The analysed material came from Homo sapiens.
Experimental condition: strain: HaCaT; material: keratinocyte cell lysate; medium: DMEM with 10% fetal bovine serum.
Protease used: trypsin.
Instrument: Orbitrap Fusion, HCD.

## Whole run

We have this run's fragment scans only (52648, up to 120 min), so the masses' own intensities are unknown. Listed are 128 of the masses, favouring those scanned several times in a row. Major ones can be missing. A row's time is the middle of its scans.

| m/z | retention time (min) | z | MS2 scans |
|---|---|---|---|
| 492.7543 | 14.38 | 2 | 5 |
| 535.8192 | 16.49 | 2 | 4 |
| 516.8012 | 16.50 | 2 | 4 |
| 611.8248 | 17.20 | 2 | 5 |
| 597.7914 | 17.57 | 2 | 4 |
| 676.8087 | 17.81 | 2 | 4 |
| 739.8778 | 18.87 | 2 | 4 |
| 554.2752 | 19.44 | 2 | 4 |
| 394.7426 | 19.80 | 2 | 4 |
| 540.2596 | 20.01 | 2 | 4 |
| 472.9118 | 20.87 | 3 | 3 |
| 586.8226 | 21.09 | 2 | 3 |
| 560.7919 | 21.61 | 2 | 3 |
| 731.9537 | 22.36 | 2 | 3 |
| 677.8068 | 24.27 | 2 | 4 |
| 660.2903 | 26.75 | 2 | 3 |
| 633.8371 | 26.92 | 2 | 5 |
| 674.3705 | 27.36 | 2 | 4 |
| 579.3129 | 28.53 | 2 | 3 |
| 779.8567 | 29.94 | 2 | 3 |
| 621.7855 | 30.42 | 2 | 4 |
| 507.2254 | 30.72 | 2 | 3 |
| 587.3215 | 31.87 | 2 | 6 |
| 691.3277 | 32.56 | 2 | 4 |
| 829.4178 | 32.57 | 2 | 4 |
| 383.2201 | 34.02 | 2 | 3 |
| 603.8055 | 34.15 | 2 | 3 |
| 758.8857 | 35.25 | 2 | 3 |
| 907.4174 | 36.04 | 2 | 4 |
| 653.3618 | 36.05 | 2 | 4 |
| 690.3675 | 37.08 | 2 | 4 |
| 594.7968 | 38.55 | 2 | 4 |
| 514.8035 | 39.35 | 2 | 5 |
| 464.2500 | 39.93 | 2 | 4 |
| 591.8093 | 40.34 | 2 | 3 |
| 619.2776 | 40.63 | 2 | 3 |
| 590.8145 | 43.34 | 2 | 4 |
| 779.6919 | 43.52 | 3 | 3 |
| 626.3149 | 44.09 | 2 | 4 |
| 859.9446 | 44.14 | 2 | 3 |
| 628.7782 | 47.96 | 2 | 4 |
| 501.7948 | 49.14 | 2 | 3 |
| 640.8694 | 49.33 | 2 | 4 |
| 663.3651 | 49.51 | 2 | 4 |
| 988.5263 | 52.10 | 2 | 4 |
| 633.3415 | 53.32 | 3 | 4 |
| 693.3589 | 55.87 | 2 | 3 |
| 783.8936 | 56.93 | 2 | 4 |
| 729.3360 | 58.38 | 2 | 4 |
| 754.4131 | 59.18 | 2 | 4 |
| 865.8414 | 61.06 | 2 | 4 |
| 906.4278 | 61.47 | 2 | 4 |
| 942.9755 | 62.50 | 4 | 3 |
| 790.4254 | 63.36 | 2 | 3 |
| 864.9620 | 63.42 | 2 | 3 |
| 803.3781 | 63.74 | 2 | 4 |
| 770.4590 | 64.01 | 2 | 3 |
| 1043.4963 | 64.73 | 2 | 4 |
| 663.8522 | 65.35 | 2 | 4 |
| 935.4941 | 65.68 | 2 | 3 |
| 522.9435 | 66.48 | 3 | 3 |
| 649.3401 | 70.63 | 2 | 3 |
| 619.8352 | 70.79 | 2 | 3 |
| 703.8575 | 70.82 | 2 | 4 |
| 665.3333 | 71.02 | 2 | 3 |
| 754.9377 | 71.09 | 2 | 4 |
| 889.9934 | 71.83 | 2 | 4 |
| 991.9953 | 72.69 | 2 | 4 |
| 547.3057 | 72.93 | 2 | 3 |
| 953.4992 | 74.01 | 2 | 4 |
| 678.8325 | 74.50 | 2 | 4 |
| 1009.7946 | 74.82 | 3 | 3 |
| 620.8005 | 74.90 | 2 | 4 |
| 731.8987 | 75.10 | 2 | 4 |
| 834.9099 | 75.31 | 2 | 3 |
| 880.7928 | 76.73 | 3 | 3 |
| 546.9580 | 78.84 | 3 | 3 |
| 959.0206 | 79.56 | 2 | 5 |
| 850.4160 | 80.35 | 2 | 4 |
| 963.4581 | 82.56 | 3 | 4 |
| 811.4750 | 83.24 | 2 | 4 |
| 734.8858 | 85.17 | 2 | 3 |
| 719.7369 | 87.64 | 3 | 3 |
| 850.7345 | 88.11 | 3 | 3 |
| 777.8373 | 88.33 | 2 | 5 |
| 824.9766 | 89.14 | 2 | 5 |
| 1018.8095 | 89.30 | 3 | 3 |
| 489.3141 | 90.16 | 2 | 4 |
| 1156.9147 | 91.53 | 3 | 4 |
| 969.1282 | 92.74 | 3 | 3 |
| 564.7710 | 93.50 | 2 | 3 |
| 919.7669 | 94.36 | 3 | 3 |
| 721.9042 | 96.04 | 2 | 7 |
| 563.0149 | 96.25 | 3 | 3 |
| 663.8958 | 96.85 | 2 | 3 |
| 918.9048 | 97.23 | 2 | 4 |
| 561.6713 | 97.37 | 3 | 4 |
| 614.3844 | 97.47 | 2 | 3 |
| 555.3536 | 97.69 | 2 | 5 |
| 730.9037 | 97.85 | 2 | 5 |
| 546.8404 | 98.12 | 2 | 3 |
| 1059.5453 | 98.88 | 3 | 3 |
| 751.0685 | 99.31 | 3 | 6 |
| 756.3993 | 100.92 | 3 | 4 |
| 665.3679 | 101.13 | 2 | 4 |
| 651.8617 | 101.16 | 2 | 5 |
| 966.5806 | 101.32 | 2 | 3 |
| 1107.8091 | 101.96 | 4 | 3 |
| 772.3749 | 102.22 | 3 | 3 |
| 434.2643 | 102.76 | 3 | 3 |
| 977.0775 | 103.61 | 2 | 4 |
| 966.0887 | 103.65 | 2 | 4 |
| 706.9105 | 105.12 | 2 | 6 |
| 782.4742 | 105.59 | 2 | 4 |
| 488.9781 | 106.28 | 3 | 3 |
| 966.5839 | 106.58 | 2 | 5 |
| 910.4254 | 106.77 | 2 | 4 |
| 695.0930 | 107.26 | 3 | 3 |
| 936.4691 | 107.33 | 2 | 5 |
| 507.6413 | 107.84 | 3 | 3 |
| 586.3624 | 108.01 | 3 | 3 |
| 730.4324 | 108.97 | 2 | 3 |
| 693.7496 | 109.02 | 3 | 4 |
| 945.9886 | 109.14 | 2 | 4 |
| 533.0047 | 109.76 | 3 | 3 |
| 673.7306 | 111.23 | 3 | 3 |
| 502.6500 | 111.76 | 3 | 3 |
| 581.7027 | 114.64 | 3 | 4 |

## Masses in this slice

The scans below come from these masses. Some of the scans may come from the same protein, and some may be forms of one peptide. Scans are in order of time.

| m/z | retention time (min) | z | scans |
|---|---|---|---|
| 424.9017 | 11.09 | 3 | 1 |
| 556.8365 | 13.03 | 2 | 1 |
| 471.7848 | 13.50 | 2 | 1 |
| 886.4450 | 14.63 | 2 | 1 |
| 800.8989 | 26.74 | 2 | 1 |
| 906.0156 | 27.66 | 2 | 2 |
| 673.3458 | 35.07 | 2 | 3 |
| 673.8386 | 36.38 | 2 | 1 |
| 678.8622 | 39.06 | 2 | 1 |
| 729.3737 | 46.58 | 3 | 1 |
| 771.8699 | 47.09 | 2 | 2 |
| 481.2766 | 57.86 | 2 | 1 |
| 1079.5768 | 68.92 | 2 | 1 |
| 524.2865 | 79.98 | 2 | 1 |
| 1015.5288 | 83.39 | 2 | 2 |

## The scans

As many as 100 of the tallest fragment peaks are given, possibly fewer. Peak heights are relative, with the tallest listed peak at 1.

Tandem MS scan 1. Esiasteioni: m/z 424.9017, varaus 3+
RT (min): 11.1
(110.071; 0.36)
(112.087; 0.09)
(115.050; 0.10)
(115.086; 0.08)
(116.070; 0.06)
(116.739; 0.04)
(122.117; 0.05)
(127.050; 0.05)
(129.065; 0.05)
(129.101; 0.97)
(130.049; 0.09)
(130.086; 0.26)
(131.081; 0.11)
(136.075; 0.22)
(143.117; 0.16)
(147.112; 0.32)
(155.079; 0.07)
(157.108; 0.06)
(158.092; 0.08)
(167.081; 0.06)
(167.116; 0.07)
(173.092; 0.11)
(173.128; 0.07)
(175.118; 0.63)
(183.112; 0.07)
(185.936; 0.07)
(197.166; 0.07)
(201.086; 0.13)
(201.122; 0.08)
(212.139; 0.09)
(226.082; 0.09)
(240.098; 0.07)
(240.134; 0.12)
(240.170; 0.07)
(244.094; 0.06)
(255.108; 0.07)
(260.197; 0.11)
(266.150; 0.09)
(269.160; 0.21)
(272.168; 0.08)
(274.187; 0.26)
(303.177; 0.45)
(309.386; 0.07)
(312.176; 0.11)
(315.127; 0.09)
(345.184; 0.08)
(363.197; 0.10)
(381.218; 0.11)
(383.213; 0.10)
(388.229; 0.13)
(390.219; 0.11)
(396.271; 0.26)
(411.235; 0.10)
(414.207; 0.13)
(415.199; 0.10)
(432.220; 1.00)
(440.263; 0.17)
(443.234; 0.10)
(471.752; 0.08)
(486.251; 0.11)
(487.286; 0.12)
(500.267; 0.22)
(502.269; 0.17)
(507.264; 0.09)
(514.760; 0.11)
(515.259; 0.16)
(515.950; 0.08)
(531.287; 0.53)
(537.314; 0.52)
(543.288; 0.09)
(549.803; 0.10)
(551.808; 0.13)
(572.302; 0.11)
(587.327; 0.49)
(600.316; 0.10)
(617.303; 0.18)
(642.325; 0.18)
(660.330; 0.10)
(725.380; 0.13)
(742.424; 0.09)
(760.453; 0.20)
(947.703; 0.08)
Top candidate: KKLENEVEQR
Estimated confidence: 0.99
From: Nucleoprotein TPR (TPR, P12270)
Labelled peaks: 112.087 [immonium R-17]; 129.101 [b2(2+)]; 157.108 [y1-18]; 158.092 [y1-17]; 175.118 [y1]; 240.170 [b2-17]; 266.150 [y4(2+)]; 303.177 [y2]; 363.197 [b6-17(2+)]; 414.207 [y3-18]; 432.220 [y3]; 531.287 [y4]; 642.325 [y5-18]; 660.330 [y5]; 725.380 [b6-17]

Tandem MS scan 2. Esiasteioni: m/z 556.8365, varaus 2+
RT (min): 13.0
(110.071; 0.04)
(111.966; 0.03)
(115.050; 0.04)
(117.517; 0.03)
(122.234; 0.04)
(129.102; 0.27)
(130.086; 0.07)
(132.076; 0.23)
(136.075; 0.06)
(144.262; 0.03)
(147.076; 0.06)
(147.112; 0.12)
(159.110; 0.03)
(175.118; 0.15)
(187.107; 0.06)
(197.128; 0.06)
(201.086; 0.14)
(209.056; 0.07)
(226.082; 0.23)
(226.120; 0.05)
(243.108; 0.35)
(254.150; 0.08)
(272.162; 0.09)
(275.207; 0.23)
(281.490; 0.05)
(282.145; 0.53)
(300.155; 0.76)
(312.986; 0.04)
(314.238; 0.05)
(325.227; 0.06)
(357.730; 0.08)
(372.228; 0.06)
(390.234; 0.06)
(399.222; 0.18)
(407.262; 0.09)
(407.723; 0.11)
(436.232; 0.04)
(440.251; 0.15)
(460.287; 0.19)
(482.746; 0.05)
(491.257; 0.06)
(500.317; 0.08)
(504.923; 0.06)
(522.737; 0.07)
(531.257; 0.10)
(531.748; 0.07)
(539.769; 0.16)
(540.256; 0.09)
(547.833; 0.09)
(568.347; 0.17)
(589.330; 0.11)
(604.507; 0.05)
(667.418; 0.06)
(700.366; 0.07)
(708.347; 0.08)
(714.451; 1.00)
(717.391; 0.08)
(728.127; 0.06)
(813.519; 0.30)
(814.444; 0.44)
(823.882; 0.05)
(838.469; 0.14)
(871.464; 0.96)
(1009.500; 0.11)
Top candidate: [Acetyl]-ASVVPVKDKK
Estimated confidence: 0.99
From: Isoform 2 of ATP synthase F(0) complex subunit f, mitochondrial (ATP5MF, P56134-2)
Labelled peaks: 129.102 [y1-18]; 130.086 [y1-17]; 147.112 [y1]; 187.107 [internal SV]; 197.128 [internal VP]; 201.086 [b2]; 272.162 [a3]; 275.207 [y2]; 282.145 [b3-18]; 300.155 [b3]; 357.730 [y6(2+)]; 372.228 [y3-18]; 390.234 [y3]; 399.222 [b4]; 407.262 [y7(2+)]; 440.251 [internal PVKD]; 500.317 [y9(2+)]; 547.833 [precursor-18(2+)]; 568.347 [internal PVKDK]; 714.451 [y6]; 813.519 [y7]; 838.469 [b8]
Looks chimeric with: NQGPQESVVR, charge 2, m/z 557.29; its peaks: 175.118 [y1]; 243.108 [b2]; 460.287 [y4]; 589.330 [y5]; 717.391 [y6]; 814.444 [y7]; 871.464 [y8]

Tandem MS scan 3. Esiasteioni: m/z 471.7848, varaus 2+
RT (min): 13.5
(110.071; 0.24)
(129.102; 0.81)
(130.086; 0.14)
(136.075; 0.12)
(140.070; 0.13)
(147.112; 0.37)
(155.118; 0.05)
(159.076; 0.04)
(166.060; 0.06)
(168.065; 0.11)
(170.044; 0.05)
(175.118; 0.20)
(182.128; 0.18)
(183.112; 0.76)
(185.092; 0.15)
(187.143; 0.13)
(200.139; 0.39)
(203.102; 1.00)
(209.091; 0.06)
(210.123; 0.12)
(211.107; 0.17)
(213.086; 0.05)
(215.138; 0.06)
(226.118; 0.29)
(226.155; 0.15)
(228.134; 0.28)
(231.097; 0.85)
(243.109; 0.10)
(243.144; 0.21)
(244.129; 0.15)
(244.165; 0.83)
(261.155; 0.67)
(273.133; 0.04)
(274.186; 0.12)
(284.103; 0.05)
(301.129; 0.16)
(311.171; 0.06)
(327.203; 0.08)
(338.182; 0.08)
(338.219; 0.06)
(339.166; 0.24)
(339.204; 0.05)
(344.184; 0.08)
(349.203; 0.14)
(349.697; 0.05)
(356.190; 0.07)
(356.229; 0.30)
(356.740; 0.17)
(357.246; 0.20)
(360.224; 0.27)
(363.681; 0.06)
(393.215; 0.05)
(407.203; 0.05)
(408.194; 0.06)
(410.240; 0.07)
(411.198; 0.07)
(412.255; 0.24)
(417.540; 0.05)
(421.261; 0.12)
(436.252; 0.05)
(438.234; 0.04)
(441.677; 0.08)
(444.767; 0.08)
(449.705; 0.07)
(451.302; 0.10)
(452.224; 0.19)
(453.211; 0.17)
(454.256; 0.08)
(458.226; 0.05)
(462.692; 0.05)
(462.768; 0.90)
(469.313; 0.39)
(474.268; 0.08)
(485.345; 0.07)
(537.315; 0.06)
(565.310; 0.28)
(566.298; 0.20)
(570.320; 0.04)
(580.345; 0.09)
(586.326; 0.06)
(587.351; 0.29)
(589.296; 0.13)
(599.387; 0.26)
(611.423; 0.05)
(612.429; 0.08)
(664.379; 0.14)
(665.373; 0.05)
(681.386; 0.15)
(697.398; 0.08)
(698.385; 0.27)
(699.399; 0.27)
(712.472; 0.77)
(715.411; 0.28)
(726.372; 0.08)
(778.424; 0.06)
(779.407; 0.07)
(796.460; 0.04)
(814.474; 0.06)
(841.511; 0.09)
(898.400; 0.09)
Top candidate: TELNKLPK
Estimated confidence: 0.99
From: Nucleoprotein TPR (TPR, P12270)
Labelled peaks: 129.102 [y1-18]; 130.086 [y1-17]; 147.112 [y1]; 203.102 [a2]; 213.086 [b2-18]; 226.155 [y2-18]; 231.097 [b2]; 244.165 [y2]; 344.184 [b3]; 356.229 [internal LNK]; 356.740 [y6(2+)]; 357.246 [y3]; 412.255 [y7-18(2+)]; 421.261 [y7(2+)]; 458.226 [b4]; 469.313 [internal LNKL]; 485.345 [y4]; 586.326 [b5]; 599.387 [y5]; 681.386 [b6-18]; 699.399 [b6]; 712.472 [y6]; 796.460 [b7]; 841.511 [y7]
Looks chimeric with: QVQNLVNK, charge 2, m/z 471.77; its peaks: 228.134 [b2]; 261.155 [y2]; 356.190 [b3]; 360.224 [y3]; 587.351 [y5]; 715.411 [y6]; 814.474 [y7]

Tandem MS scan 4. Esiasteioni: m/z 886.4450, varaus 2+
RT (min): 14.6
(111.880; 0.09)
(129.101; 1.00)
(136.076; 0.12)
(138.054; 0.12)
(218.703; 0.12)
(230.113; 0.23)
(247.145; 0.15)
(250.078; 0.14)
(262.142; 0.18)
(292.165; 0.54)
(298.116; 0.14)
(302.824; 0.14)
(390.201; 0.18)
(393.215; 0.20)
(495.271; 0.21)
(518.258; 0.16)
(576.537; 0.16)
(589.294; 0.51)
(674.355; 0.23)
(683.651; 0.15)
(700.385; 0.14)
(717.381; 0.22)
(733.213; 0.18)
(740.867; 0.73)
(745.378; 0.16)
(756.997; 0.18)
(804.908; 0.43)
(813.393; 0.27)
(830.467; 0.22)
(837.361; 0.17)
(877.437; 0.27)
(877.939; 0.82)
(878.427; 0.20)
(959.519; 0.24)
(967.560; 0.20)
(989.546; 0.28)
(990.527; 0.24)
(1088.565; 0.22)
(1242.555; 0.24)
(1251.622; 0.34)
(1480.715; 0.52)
Top candidate: YKTQYEELKAQQDK
Estimated confidence: 0.99
From: Nucleoprotein TPR (TPR, P12270)
Labelled peaks: 129.101 [y1-18]; 136.076 [immonium Y]; 230.113 [internal TQ]; 262.142 [y2]; 292.165 [b2]; 390.201 [y3]; 393.215 [b3]; 518.258 [y4]; 589.294 [y5]; 717.381 [y6]; 740.867 [y12(2+)]; 804.908 [y13(2+)]; 813.393 [b6]; 830.467 [y7]; 877.437 [precursor-18(2+)]; 877.939 [precursor-17(2+)]; 959.519 [y8]; 1088.565 [y9]; 1251.622 [y10]; 1480.715 [y12]

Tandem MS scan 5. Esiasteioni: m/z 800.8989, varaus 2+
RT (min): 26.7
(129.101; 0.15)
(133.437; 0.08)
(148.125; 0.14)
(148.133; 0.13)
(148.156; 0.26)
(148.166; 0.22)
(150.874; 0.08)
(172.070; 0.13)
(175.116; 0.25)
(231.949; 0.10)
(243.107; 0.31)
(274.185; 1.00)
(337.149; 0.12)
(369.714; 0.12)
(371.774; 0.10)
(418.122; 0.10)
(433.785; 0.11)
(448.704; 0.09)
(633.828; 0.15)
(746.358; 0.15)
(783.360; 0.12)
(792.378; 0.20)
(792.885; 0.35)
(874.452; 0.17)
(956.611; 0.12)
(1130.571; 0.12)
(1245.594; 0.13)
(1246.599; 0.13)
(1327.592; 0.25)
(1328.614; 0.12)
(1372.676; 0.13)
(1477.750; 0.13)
Top candidate: NGALDQQKDELDVR
Estimated confidence: 0.99
From: Nucleoprotein TPR (TPR, P12270)
Labelled peaks: 172.070 [b2]; 175.116 [y1]; 243.107 [b3]; 274.185 [y2]; 746.358 [y6]; 792.378 [precursor-17(2+)]; 792.885 [precursor-17(2+) iso1]; 874.452 [y7]; 1130.571 [y9]; 1245.594 [y10]; 1246.599 [y10 iso1]; 1327.592 [b12]

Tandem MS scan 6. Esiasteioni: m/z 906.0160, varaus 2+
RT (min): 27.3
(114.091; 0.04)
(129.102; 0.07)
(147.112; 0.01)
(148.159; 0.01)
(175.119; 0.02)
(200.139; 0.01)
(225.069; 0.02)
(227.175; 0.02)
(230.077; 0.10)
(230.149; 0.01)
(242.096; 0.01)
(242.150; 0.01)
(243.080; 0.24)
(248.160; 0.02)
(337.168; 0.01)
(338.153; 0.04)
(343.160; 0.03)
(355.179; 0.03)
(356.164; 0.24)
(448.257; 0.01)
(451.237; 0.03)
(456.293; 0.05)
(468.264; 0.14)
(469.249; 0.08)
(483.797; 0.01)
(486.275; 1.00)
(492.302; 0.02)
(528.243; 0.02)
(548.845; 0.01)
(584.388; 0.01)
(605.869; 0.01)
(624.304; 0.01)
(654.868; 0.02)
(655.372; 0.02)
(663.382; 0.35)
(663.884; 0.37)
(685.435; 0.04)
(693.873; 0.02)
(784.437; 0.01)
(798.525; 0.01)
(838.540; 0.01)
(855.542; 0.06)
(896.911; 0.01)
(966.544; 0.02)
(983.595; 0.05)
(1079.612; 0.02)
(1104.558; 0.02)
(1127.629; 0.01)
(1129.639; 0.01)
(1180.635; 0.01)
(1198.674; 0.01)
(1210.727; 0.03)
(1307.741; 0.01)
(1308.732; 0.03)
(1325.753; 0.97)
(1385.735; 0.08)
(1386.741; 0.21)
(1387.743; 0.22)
Top candidate: LLAVQKLEMWLQNPK
Estimated confidence: 0.30
From: Integrator complex subunit 1 (INTS1, Q8N201), if the peptide is right
Labelled peaks: 129.102 [y1-18]; 147.112 [y1]; 227.175 [b2]; 242.150 [internal LQ]; 469.249 [y4-17]; 486.275 [y4]; 654.868 [b11-17(2+)]; 655.372 [b11-17(2+) iso1]; 663.382 [b11(2+)]; 663.884 [b11(2+) iso1]; 784.437 [b13(2+)]; 1307.741 [b11-18]; 1308.732 [b11-17]; 1325.753 [b11]

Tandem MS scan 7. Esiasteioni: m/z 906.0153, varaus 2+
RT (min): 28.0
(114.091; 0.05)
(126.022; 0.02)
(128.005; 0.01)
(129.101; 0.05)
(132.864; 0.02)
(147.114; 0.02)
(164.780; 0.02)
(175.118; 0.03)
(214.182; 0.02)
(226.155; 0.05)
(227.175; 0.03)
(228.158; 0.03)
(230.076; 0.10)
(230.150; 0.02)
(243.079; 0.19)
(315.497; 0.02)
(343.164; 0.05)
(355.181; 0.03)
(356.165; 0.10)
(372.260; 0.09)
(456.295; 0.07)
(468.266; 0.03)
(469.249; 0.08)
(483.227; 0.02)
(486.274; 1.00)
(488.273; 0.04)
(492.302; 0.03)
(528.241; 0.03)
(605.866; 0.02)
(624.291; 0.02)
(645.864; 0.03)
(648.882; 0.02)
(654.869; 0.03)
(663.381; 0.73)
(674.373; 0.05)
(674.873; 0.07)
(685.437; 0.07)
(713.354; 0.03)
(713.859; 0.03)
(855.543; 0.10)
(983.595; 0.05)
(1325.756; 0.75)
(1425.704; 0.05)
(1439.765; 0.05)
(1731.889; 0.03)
Top candidate: unknown

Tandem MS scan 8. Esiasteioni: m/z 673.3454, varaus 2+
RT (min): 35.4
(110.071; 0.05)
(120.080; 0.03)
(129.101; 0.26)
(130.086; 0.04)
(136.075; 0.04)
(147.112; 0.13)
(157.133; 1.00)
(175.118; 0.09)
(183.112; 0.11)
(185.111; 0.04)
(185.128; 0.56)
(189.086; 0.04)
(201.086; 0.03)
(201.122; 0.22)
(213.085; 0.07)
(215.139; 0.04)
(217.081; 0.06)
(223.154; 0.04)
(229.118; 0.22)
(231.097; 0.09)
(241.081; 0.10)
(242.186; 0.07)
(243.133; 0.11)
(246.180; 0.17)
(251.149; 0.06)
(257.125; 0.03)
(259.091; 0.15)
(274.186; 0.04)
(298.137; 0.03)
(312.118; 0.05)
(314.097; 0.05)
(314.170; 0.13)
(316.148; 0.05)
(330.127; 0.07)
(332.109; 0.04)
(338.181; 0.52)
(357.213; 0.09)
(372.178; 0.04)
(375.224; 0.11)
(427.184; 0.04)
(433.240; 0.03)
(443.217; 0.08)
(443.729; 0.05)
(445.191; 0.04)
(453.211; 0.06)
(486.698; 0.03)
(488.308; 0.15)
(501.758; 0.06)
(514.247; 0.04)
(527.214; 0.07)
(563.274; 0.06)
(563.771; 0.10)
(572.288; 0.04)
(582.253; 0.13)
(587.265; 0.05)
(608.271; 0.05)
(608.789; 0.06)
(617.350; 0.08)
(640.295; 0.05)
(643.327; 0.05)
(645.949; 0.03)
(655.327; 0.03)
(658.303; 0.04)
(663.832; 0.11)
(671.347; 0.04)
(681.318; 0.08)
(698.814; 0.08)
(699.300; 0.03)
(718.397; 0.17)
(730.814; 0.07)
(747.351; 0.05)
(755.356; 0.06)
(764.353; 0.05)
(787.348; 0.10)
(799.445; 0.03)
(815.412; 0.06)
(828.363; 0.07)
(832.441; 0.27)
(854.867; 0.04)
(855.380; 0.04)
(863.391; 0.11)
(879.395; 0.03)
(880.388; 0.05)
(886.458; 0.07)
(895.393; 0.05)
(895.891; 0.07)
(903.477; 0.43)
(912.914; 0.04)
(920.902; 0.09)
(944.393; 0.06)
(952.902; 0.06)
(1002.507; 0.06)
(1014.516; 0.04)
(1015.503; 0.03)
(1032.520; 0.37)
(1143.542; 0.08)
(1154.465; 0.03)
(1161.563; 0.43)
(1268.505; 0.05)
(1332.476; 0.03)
Top candidate: ALEEANTELEVK
Estimated confidence: 0.99
From: Keratin, type I cytoskeletal 17 (KRT17, Q04695) (or a close relative)
Labelled peaks: 129.101 [y1-18]; 130.086 [y1-17]; 147.112 [y1]; 157.133 [a2]; 185.128 [b2]; 201.086 [internal EA]; 201.122 [internal EV-28]; 213.085 [internal TE-18]; 215.139 [internal LE-28]; 229.118 [internal EV]; 231.097 [internal TE]; 241.081 [internal EE-18]; 243.133 [internal LE]; 246.180 [y2]; 259.091 [internal EE]; 312.118 [internal EEA-18]; 314.170 [b3]; 330.127 [internal EEA]; 357.213 [y3-18]; 372.178 [internal LEE]; 375.224 [y3]; 443.217 [b4]; 443.729 [y8-17(2+)]; 488.308 [y4]; 514.247 [b5]; 617.350 [y5]; 718.397 [y6]; 815.412 [y7-17]; 832.441 [y7]; 886.458 [y8-17]; 903.477 [y8]; 1014.516 [y9-18]; 1015.503 [y9-17]; 1032.520 [y9]; 1143.542 [y10-18]; 1161.563 [y10]

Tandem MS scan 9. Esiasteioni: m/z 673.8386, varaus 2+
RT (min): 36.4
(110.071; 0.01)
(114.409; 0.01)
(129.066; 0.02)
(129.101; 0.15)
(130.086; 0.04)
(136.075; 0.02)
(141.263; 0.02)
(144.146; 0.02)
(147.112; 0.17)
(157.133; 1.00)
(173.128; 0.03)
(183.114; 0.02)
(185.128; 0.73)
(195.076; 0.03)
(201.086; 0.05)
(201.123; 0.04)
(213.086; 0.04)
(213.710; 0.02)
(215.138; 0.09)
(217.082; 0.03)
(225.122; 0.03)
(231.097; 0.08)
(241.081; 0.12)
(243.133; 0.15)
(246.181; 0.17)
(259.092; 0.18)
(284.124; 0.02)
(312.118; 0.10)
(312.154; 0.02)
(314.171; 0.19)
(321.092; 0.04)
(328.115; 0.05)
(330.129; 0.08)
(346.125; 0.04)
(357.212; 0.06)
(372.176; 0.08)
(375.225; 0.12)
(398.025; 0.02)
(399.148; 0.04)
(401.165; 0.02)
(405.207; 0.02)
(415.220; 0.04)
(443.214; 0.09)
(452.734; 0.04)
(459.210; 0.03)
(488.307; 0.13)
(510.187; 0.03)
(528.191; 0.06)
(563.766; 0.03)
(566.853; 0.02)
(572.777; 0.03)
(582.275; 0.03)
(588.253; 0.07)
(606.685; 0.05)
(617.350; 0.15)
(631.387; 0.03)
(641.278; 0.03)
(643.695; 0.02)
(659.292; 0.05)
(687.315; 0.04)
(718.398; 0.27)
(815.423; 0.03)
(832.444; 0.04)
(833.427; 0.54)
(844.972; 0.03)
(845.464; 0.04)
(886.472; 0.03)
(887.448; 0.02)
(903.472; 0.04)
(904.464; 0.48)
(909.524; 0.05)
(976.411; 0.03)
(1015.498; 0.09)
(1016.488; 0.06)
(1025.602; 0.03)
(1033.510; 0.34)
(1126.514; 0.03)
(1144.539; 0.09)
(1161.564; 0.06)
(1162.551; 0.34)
Compared with scan 8, the neutral mass is about 0.99 Da heavier. Shared peaks include scan 8's b3, b4, y1, y2, y3, y4, y5 and y6. Shifted by that mass: scan 8's y7 to 833.427, y8 to 904.464, y9 to 1033.510, y10 to 1162.551.
Top candidate: ALEEAN[Deamidated]TELEVK
Estimated confidence: 0.99
From: Keratin, type I cytoskeletal 17 (KRT17, Q04695) (or a close relative)
Labelled peaks: 129.101 [y1-18]; 130.086 [y1-17]; 147.112 [y1]; 157.133 [a2]; 185.128 [b2]; 201.086 [internal EA]; 213.086 [internal TE-18]; 215.138 [internal LE-28]; 217.082 [internal N[Deamidated]T]; 225.122 [internal LE-18]; 231.097 [internal TE]; 241.081 [internal EE-18]; 243.133 [internal LE]; 246.181 [y2]; 259.092 [internal EE]; 312.118 [internal EEA-18]; 314.171 [b3]; 328.115 [internal N[Deamidated]TE-18]; 330.129 [internal EEA]; 346.125 [internal N[Deamidated]TE]; 357.212 [y3-18]; 372.176 [internal LEE]; 375.225 [y3]; 415.220 [a4]; 443.214 [b4]; 452.734 [y8(2+)]; 459.210 [internal N[Deamidated]TEL]; 488.307 [y4]; 572.777 [y10-18(2+)]; 617.350 [y5]; 718.398 [y6]; 815.423 [y7-18]; 833.427 [y7]; 887.448 [y8-17]; 904.464 [y8]; 1015.498 [y9-18]; 1016.488 [y9-17]; 1033.510 [y9]; 1144.539 [y10-18]; 1162.551 [y10]

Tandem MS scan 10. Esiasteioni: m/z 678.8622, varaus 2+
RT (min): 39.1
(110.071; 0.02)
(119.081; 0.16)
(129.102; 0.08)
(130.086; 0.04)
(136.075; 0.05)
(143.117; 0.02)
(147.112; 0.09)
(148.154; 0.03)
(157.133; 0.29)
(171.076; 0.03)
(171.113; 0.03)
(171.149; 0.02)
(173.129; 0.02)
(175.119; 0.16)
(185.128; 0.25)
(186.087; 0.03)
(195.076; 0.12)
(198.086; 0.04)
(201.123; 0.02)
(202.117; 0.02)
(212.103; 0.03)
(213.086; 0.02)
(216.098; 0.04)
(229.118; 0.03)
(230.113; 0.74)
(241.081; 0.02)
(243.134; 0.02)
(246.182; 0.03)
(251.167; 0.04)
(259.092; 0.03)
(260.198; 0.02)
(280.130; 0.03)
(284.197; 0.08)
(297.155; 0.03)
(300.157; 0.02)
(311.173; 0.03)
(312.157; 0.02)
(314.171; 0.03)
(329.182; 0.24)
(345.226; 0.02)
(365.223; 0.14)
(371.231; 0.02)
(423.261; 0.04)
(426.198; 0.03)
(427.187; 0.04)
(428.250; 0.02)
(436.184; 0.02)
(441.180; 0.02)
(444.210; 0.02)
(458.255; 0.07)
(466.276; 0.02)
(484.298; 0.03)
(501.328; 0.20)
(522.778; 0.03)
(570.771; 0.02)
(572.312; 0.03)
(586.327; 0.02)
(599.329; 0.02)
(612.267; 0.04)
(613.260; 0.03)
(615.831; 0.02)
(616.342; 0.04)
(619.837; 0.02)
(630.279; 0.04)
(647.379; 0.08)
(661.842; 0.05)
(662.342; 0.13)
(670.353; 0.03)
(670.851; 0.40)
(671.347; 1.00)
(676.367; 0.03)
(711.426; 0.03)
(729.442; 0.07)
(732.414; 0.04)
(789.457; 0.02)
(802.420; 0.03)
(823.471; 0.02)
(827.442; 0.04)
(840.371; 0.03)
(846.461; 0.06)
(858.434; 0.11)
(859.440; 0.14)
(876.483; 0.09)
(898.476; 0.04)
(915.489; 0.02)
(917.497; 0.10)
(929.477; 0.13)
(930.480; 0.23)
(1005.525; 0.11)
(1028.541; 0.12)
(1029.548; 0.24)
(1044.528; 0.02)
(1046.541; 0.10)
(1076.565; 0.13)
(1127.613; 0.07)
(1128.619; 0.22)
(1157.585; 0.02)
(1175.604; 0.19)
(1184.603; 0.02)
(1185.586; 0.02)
Top candidate: TQVVAGTNYYIK
Estimated confidence: 0.99
From: Cystatin-A (CSTA, P01040)
Labelled peaks: 129.102 [y1-18]; 130.086 [y1-17]; 136.075 [immonium Y]; 147.112 [y1]; 202.117 [a2]; 212.103 [b2-18]; 213.086 [b2-17]; 230.113 [b2]; 260.198 [y2]; 311.173 [b3-18]; 312.157 [b3-17]; 329.182 [b3]; 423.261 [y3]; 428.250 [b4]; 436.184 [internal GTNY]; 441.180 [internal NYY]; 586.327 [y4]; 670.353 [precursor-17(2+)]; 858.434 [y7]; 929.477 [y8]; 1028.541 [y9]; 1127.613 [y10]

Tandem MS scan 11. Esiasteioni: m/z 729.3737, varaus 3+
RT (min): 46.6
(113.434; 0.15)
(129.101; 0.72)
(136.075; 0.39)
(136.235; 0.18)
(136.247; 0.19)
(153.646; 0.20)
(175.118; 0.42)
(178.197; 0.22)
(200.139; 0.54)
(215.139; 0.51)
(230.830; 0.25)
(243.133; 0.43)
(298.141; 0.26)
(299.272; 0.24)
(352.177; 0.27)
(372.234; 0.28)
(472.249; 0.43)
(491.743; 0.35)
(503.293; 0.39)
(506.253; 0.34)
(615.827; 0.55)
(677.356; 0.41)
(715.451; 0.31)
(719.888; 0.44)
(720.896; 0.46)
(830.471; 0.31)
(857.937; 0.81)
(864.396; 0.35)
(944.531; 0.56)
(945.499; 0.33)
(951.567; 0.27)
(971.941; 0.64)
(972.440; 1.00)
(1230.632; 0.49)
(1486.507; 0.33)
Top candidate: TGKGQPSNKEDVDDLVSQLR
Estimated confidence: 0.90
From: Nucleoprotein TPR (TPR, P12270)
Labelled peaks: 175.118 [y1]; 472.249 [b5]; 503.293 [y4]; 715.451 [y6]; 830.471 [y7]; 857.937 [y15(2+)]; 945.499 [y8]

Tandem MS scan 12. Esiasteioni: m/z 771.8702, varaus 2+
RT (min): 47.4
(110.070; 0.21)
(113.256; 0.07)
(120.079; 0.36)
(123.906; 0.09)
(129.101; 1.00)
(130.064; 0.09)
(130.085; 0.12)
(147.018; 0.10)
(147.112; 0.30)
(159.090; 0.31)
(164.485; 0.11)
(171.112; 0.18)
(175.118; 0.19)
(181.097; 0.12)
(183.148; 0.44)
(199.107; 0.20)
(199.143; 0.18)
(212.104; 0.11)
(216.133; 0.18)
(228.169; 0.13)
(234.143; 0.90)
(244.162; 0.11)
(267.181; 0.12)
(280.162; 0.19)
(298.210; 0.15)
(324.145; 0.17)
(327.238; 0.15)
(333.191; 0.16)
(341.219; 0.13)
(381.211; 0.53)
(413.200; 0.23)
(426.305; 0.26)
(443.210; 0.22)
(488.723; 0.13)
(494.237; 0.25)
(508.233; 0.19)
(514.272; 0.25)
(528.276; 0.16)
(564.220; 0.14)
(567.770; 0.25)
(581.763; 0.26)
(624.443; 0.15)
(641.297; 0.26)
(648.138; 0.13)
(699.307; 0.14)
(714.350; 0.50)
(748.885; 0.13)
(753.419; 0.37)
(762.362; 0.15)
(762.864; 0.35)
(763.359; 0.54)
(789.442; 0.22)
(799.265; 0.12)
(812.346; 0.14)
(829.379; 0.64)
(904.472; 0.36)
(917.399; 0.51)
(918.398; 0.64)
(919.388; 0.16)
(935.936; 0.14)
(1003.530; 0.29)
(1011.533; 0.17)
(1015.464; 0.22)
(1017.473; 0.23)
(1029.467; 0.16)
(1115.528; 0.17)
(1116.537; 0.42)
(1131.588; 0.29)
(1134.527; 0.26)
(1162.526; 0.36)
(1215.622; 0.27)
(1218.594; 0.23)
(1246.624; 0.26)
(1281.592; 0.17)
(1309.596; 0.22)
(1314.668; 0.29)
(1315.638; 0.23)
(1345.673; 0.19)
Top candidate: NRKDAEDWFFSK
Estimated confidence: 0.99
From: Keratin, type I cytoskeletal 17 (KRT17, Q04695) (or a close relative)
Labelled peaks: 120.079 [immonium F]; 129.101 [y1-18]; 130.085 [y1-17]; 147.112 [y1]; 159.090 [immonium W]; 216.133 [y2-18]; 234.143 [y2]; 381.211 [y3]; 508.233 [b8(2+)]; 514.272 [b4]; 528.276 [y4]; 581.763 [b9(2+)]; 714.350 [b6]; 762.864 [precursor-18(2+)]; 763.359 [precursor-17(2+)]; 812.346 [b7-17]; 829.379 [b7]; 1015.464 [b8]; 1029.467 [y8]; 1134.527 [a9]; 1162.526 [b9]; 1281.592 [a10]; 1309.596 [b10]

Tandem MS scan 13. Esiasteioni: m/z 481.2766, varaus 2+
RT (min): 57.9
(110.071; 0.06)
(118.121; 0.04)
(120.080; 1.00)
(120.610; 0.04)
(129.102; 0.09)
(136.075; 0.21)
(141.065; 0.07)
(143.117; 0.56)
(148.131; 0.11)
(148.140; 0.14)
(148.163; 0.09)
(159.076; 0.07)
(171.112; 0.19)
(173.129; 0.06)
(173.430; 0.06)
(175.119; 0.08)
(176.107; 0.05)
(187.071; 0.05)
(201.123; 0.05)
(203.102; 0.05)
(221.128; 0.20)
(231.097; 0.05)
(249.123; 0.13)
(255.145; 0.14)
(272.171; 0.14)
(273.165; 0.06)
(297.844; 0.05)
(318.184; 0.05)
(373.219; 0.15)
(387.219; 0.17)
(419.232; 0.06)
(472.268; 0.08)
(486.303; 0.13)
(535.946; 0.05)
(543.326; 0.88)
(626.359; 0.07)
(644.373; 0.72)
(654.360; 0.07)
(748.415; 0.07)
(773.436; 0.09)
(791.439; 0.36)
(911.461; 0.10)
Top candidate: GLFTGLTPR
Estimated confidence: 0.99
From: Mitochondrial carrier homolog 2 (MTCH2, Q9Y6C9)
Labelled peaks: 120.080 [immonium F]; 141.065 [internal TG-18]; 143.117 [a2]; 159.076 [internal TG]; 171.112 [b2]; 175.119 [y1]; 221.128 [internal FT-28]; 249.123 [internal FT]; 255.145 [y2-17]; 272.171 [y2]; 318.184 [b3]; 373.219 [y3]; 387.219 [y7-18(2+)]; 419.232 [b4]; 472.268 [precursor-18(2+)]; 486.303 [y4]; 543.326 [y5]; 626.359 [y6-18]; 644.373 [y6]; 773.436 [y7-18]; 791.439 [y7]

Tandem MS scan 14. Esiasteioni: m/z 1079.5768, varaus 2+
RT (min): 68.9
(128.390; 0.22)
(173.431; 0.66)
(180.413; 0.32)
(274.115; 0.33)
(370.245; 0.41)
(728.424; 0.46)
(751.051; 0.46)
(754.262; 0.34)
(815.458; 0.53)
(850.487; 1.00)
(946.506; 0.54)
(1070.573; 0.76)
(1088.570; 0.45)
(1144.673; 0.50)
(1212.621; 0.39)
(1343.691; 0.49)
Top candidate: KGAILSEEELAAMSPTAAAVAK
Estimated confidence: 0.60
From: Nucleoprotein TPR (TPR, P12270), if the peptide is right
Labelled peaks: 370.245 [b4]; 728.424 [y8]; 815.458 [y9]; 946.506 [y10]; 1070.573 [b10]; 1088.570 [y12]; 1343.691 [b13]

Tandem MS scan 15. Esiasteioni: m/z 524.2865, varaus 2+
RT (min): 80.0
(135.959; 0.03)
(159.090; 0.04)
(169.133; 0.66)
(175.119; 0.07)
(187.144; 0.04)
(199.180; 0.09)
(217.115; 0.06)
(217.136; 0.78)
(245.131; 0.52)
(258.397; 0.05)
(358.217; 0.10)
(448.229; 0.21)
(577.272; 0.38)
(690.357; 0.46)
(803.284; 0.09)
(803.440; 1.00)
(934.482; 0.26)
Top candidate: LMLLESWR
Estimated confidence: 0.99
From: Crooked neck-like protein 1 (CRNKL1, Q9BZJ0)
Labelled peaks: 159.090 [immonium W]; 175.119 [y1]; 217.136 [a2]; 245.131 [b2]; 358.217 [b3]; 448.229 [y3]; 577.272 [y4]; 690.357 [y5]; 803.440 [y6]; 934.482 [y7]

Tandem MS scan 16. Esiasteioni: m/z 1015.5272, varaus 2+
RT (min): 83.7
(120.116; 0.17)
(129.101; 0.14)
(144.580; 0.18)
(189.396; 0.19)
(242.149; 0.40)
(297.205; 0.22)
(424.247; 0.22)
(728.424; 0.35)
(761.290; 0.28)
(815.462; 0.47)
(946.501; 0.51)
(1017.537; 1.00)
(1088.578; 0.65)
Top candidate: GAILSEEELAAMSPTAAAVAK
Estimated confidence: 0.90
From: Nucleoprotein TPR (TPR, P12270)
Labelled peaks: 129.101 [y1-18]; 242.149 [b3]; 728.424 [y8]; 815.462 [y9]; 946.501 [y10]; 1017.537 [y11]; 1088.578 [y12]

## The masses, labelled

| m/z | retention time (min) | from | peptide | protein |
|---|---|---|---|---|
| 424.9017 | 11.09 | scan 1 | KKLENEVEQR | TPR |
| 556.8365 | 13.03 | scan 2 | [Acetyl]-ASVVPVKDKK | ATP5MF |
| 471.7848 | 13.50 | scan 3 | TELNKLPK | TPR |
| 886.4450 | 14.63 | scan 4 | YKTQYEELKAQQDK | TPR |
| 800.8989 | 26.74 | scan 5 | NGALDQQKDELDVR | TPR |
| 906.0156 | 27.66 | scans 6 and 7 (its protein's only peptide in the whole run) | LLAVQKLEMWLQNPK (only a guess) | INTS1, if the peptide is right (rests on one peptide) |
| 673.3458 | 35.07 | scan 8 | ALEEANTELEVK | KRT17 (or a close relative) |
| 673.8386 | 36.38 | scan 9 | ALEEAN[Deamidated]TELEVK | KRT17 (or a close relative) |
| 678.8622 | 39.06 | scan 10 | TQVVAGTNYYIK | CSTA |
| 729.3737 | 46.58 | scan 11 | TGKGQPSNKEDVDDLVSQLR | TPR |
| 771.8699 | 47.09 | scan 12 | NRKDAEDWFFSK | KRT17 (or a close relative) |
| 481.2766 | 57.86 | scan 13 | GLFTGLTPR | MTCH2 |
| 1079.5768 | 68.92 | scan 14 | KGAILSEEELAAMSPTAAAVAK (uncertain) | TPR, if the peptide is right |
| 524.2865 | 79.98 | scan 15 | LMLLESWR | CRNKL1 |
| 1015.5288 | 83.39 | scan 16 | GAILSEEELAAMSPTAAAVAK | TPR |

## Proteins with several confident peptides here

- Scans 1, 3, 4, 5, 11 and 16: 6 peptides of Nucleoprotein TPR (TPR, P12270). These scans cover residues 12-19, 367-387, 853-862, 923-942, 1441-1454 and 1585-1598 of its 2363 residues. Scan 14 may belong here too.
- Scans 8, 9 and 12: 2 peptides of Keratin, type I cytoskeletal 17 (KRT17, Q04695). These scans cover residues 104-115 and 267-278 of its 432 residues.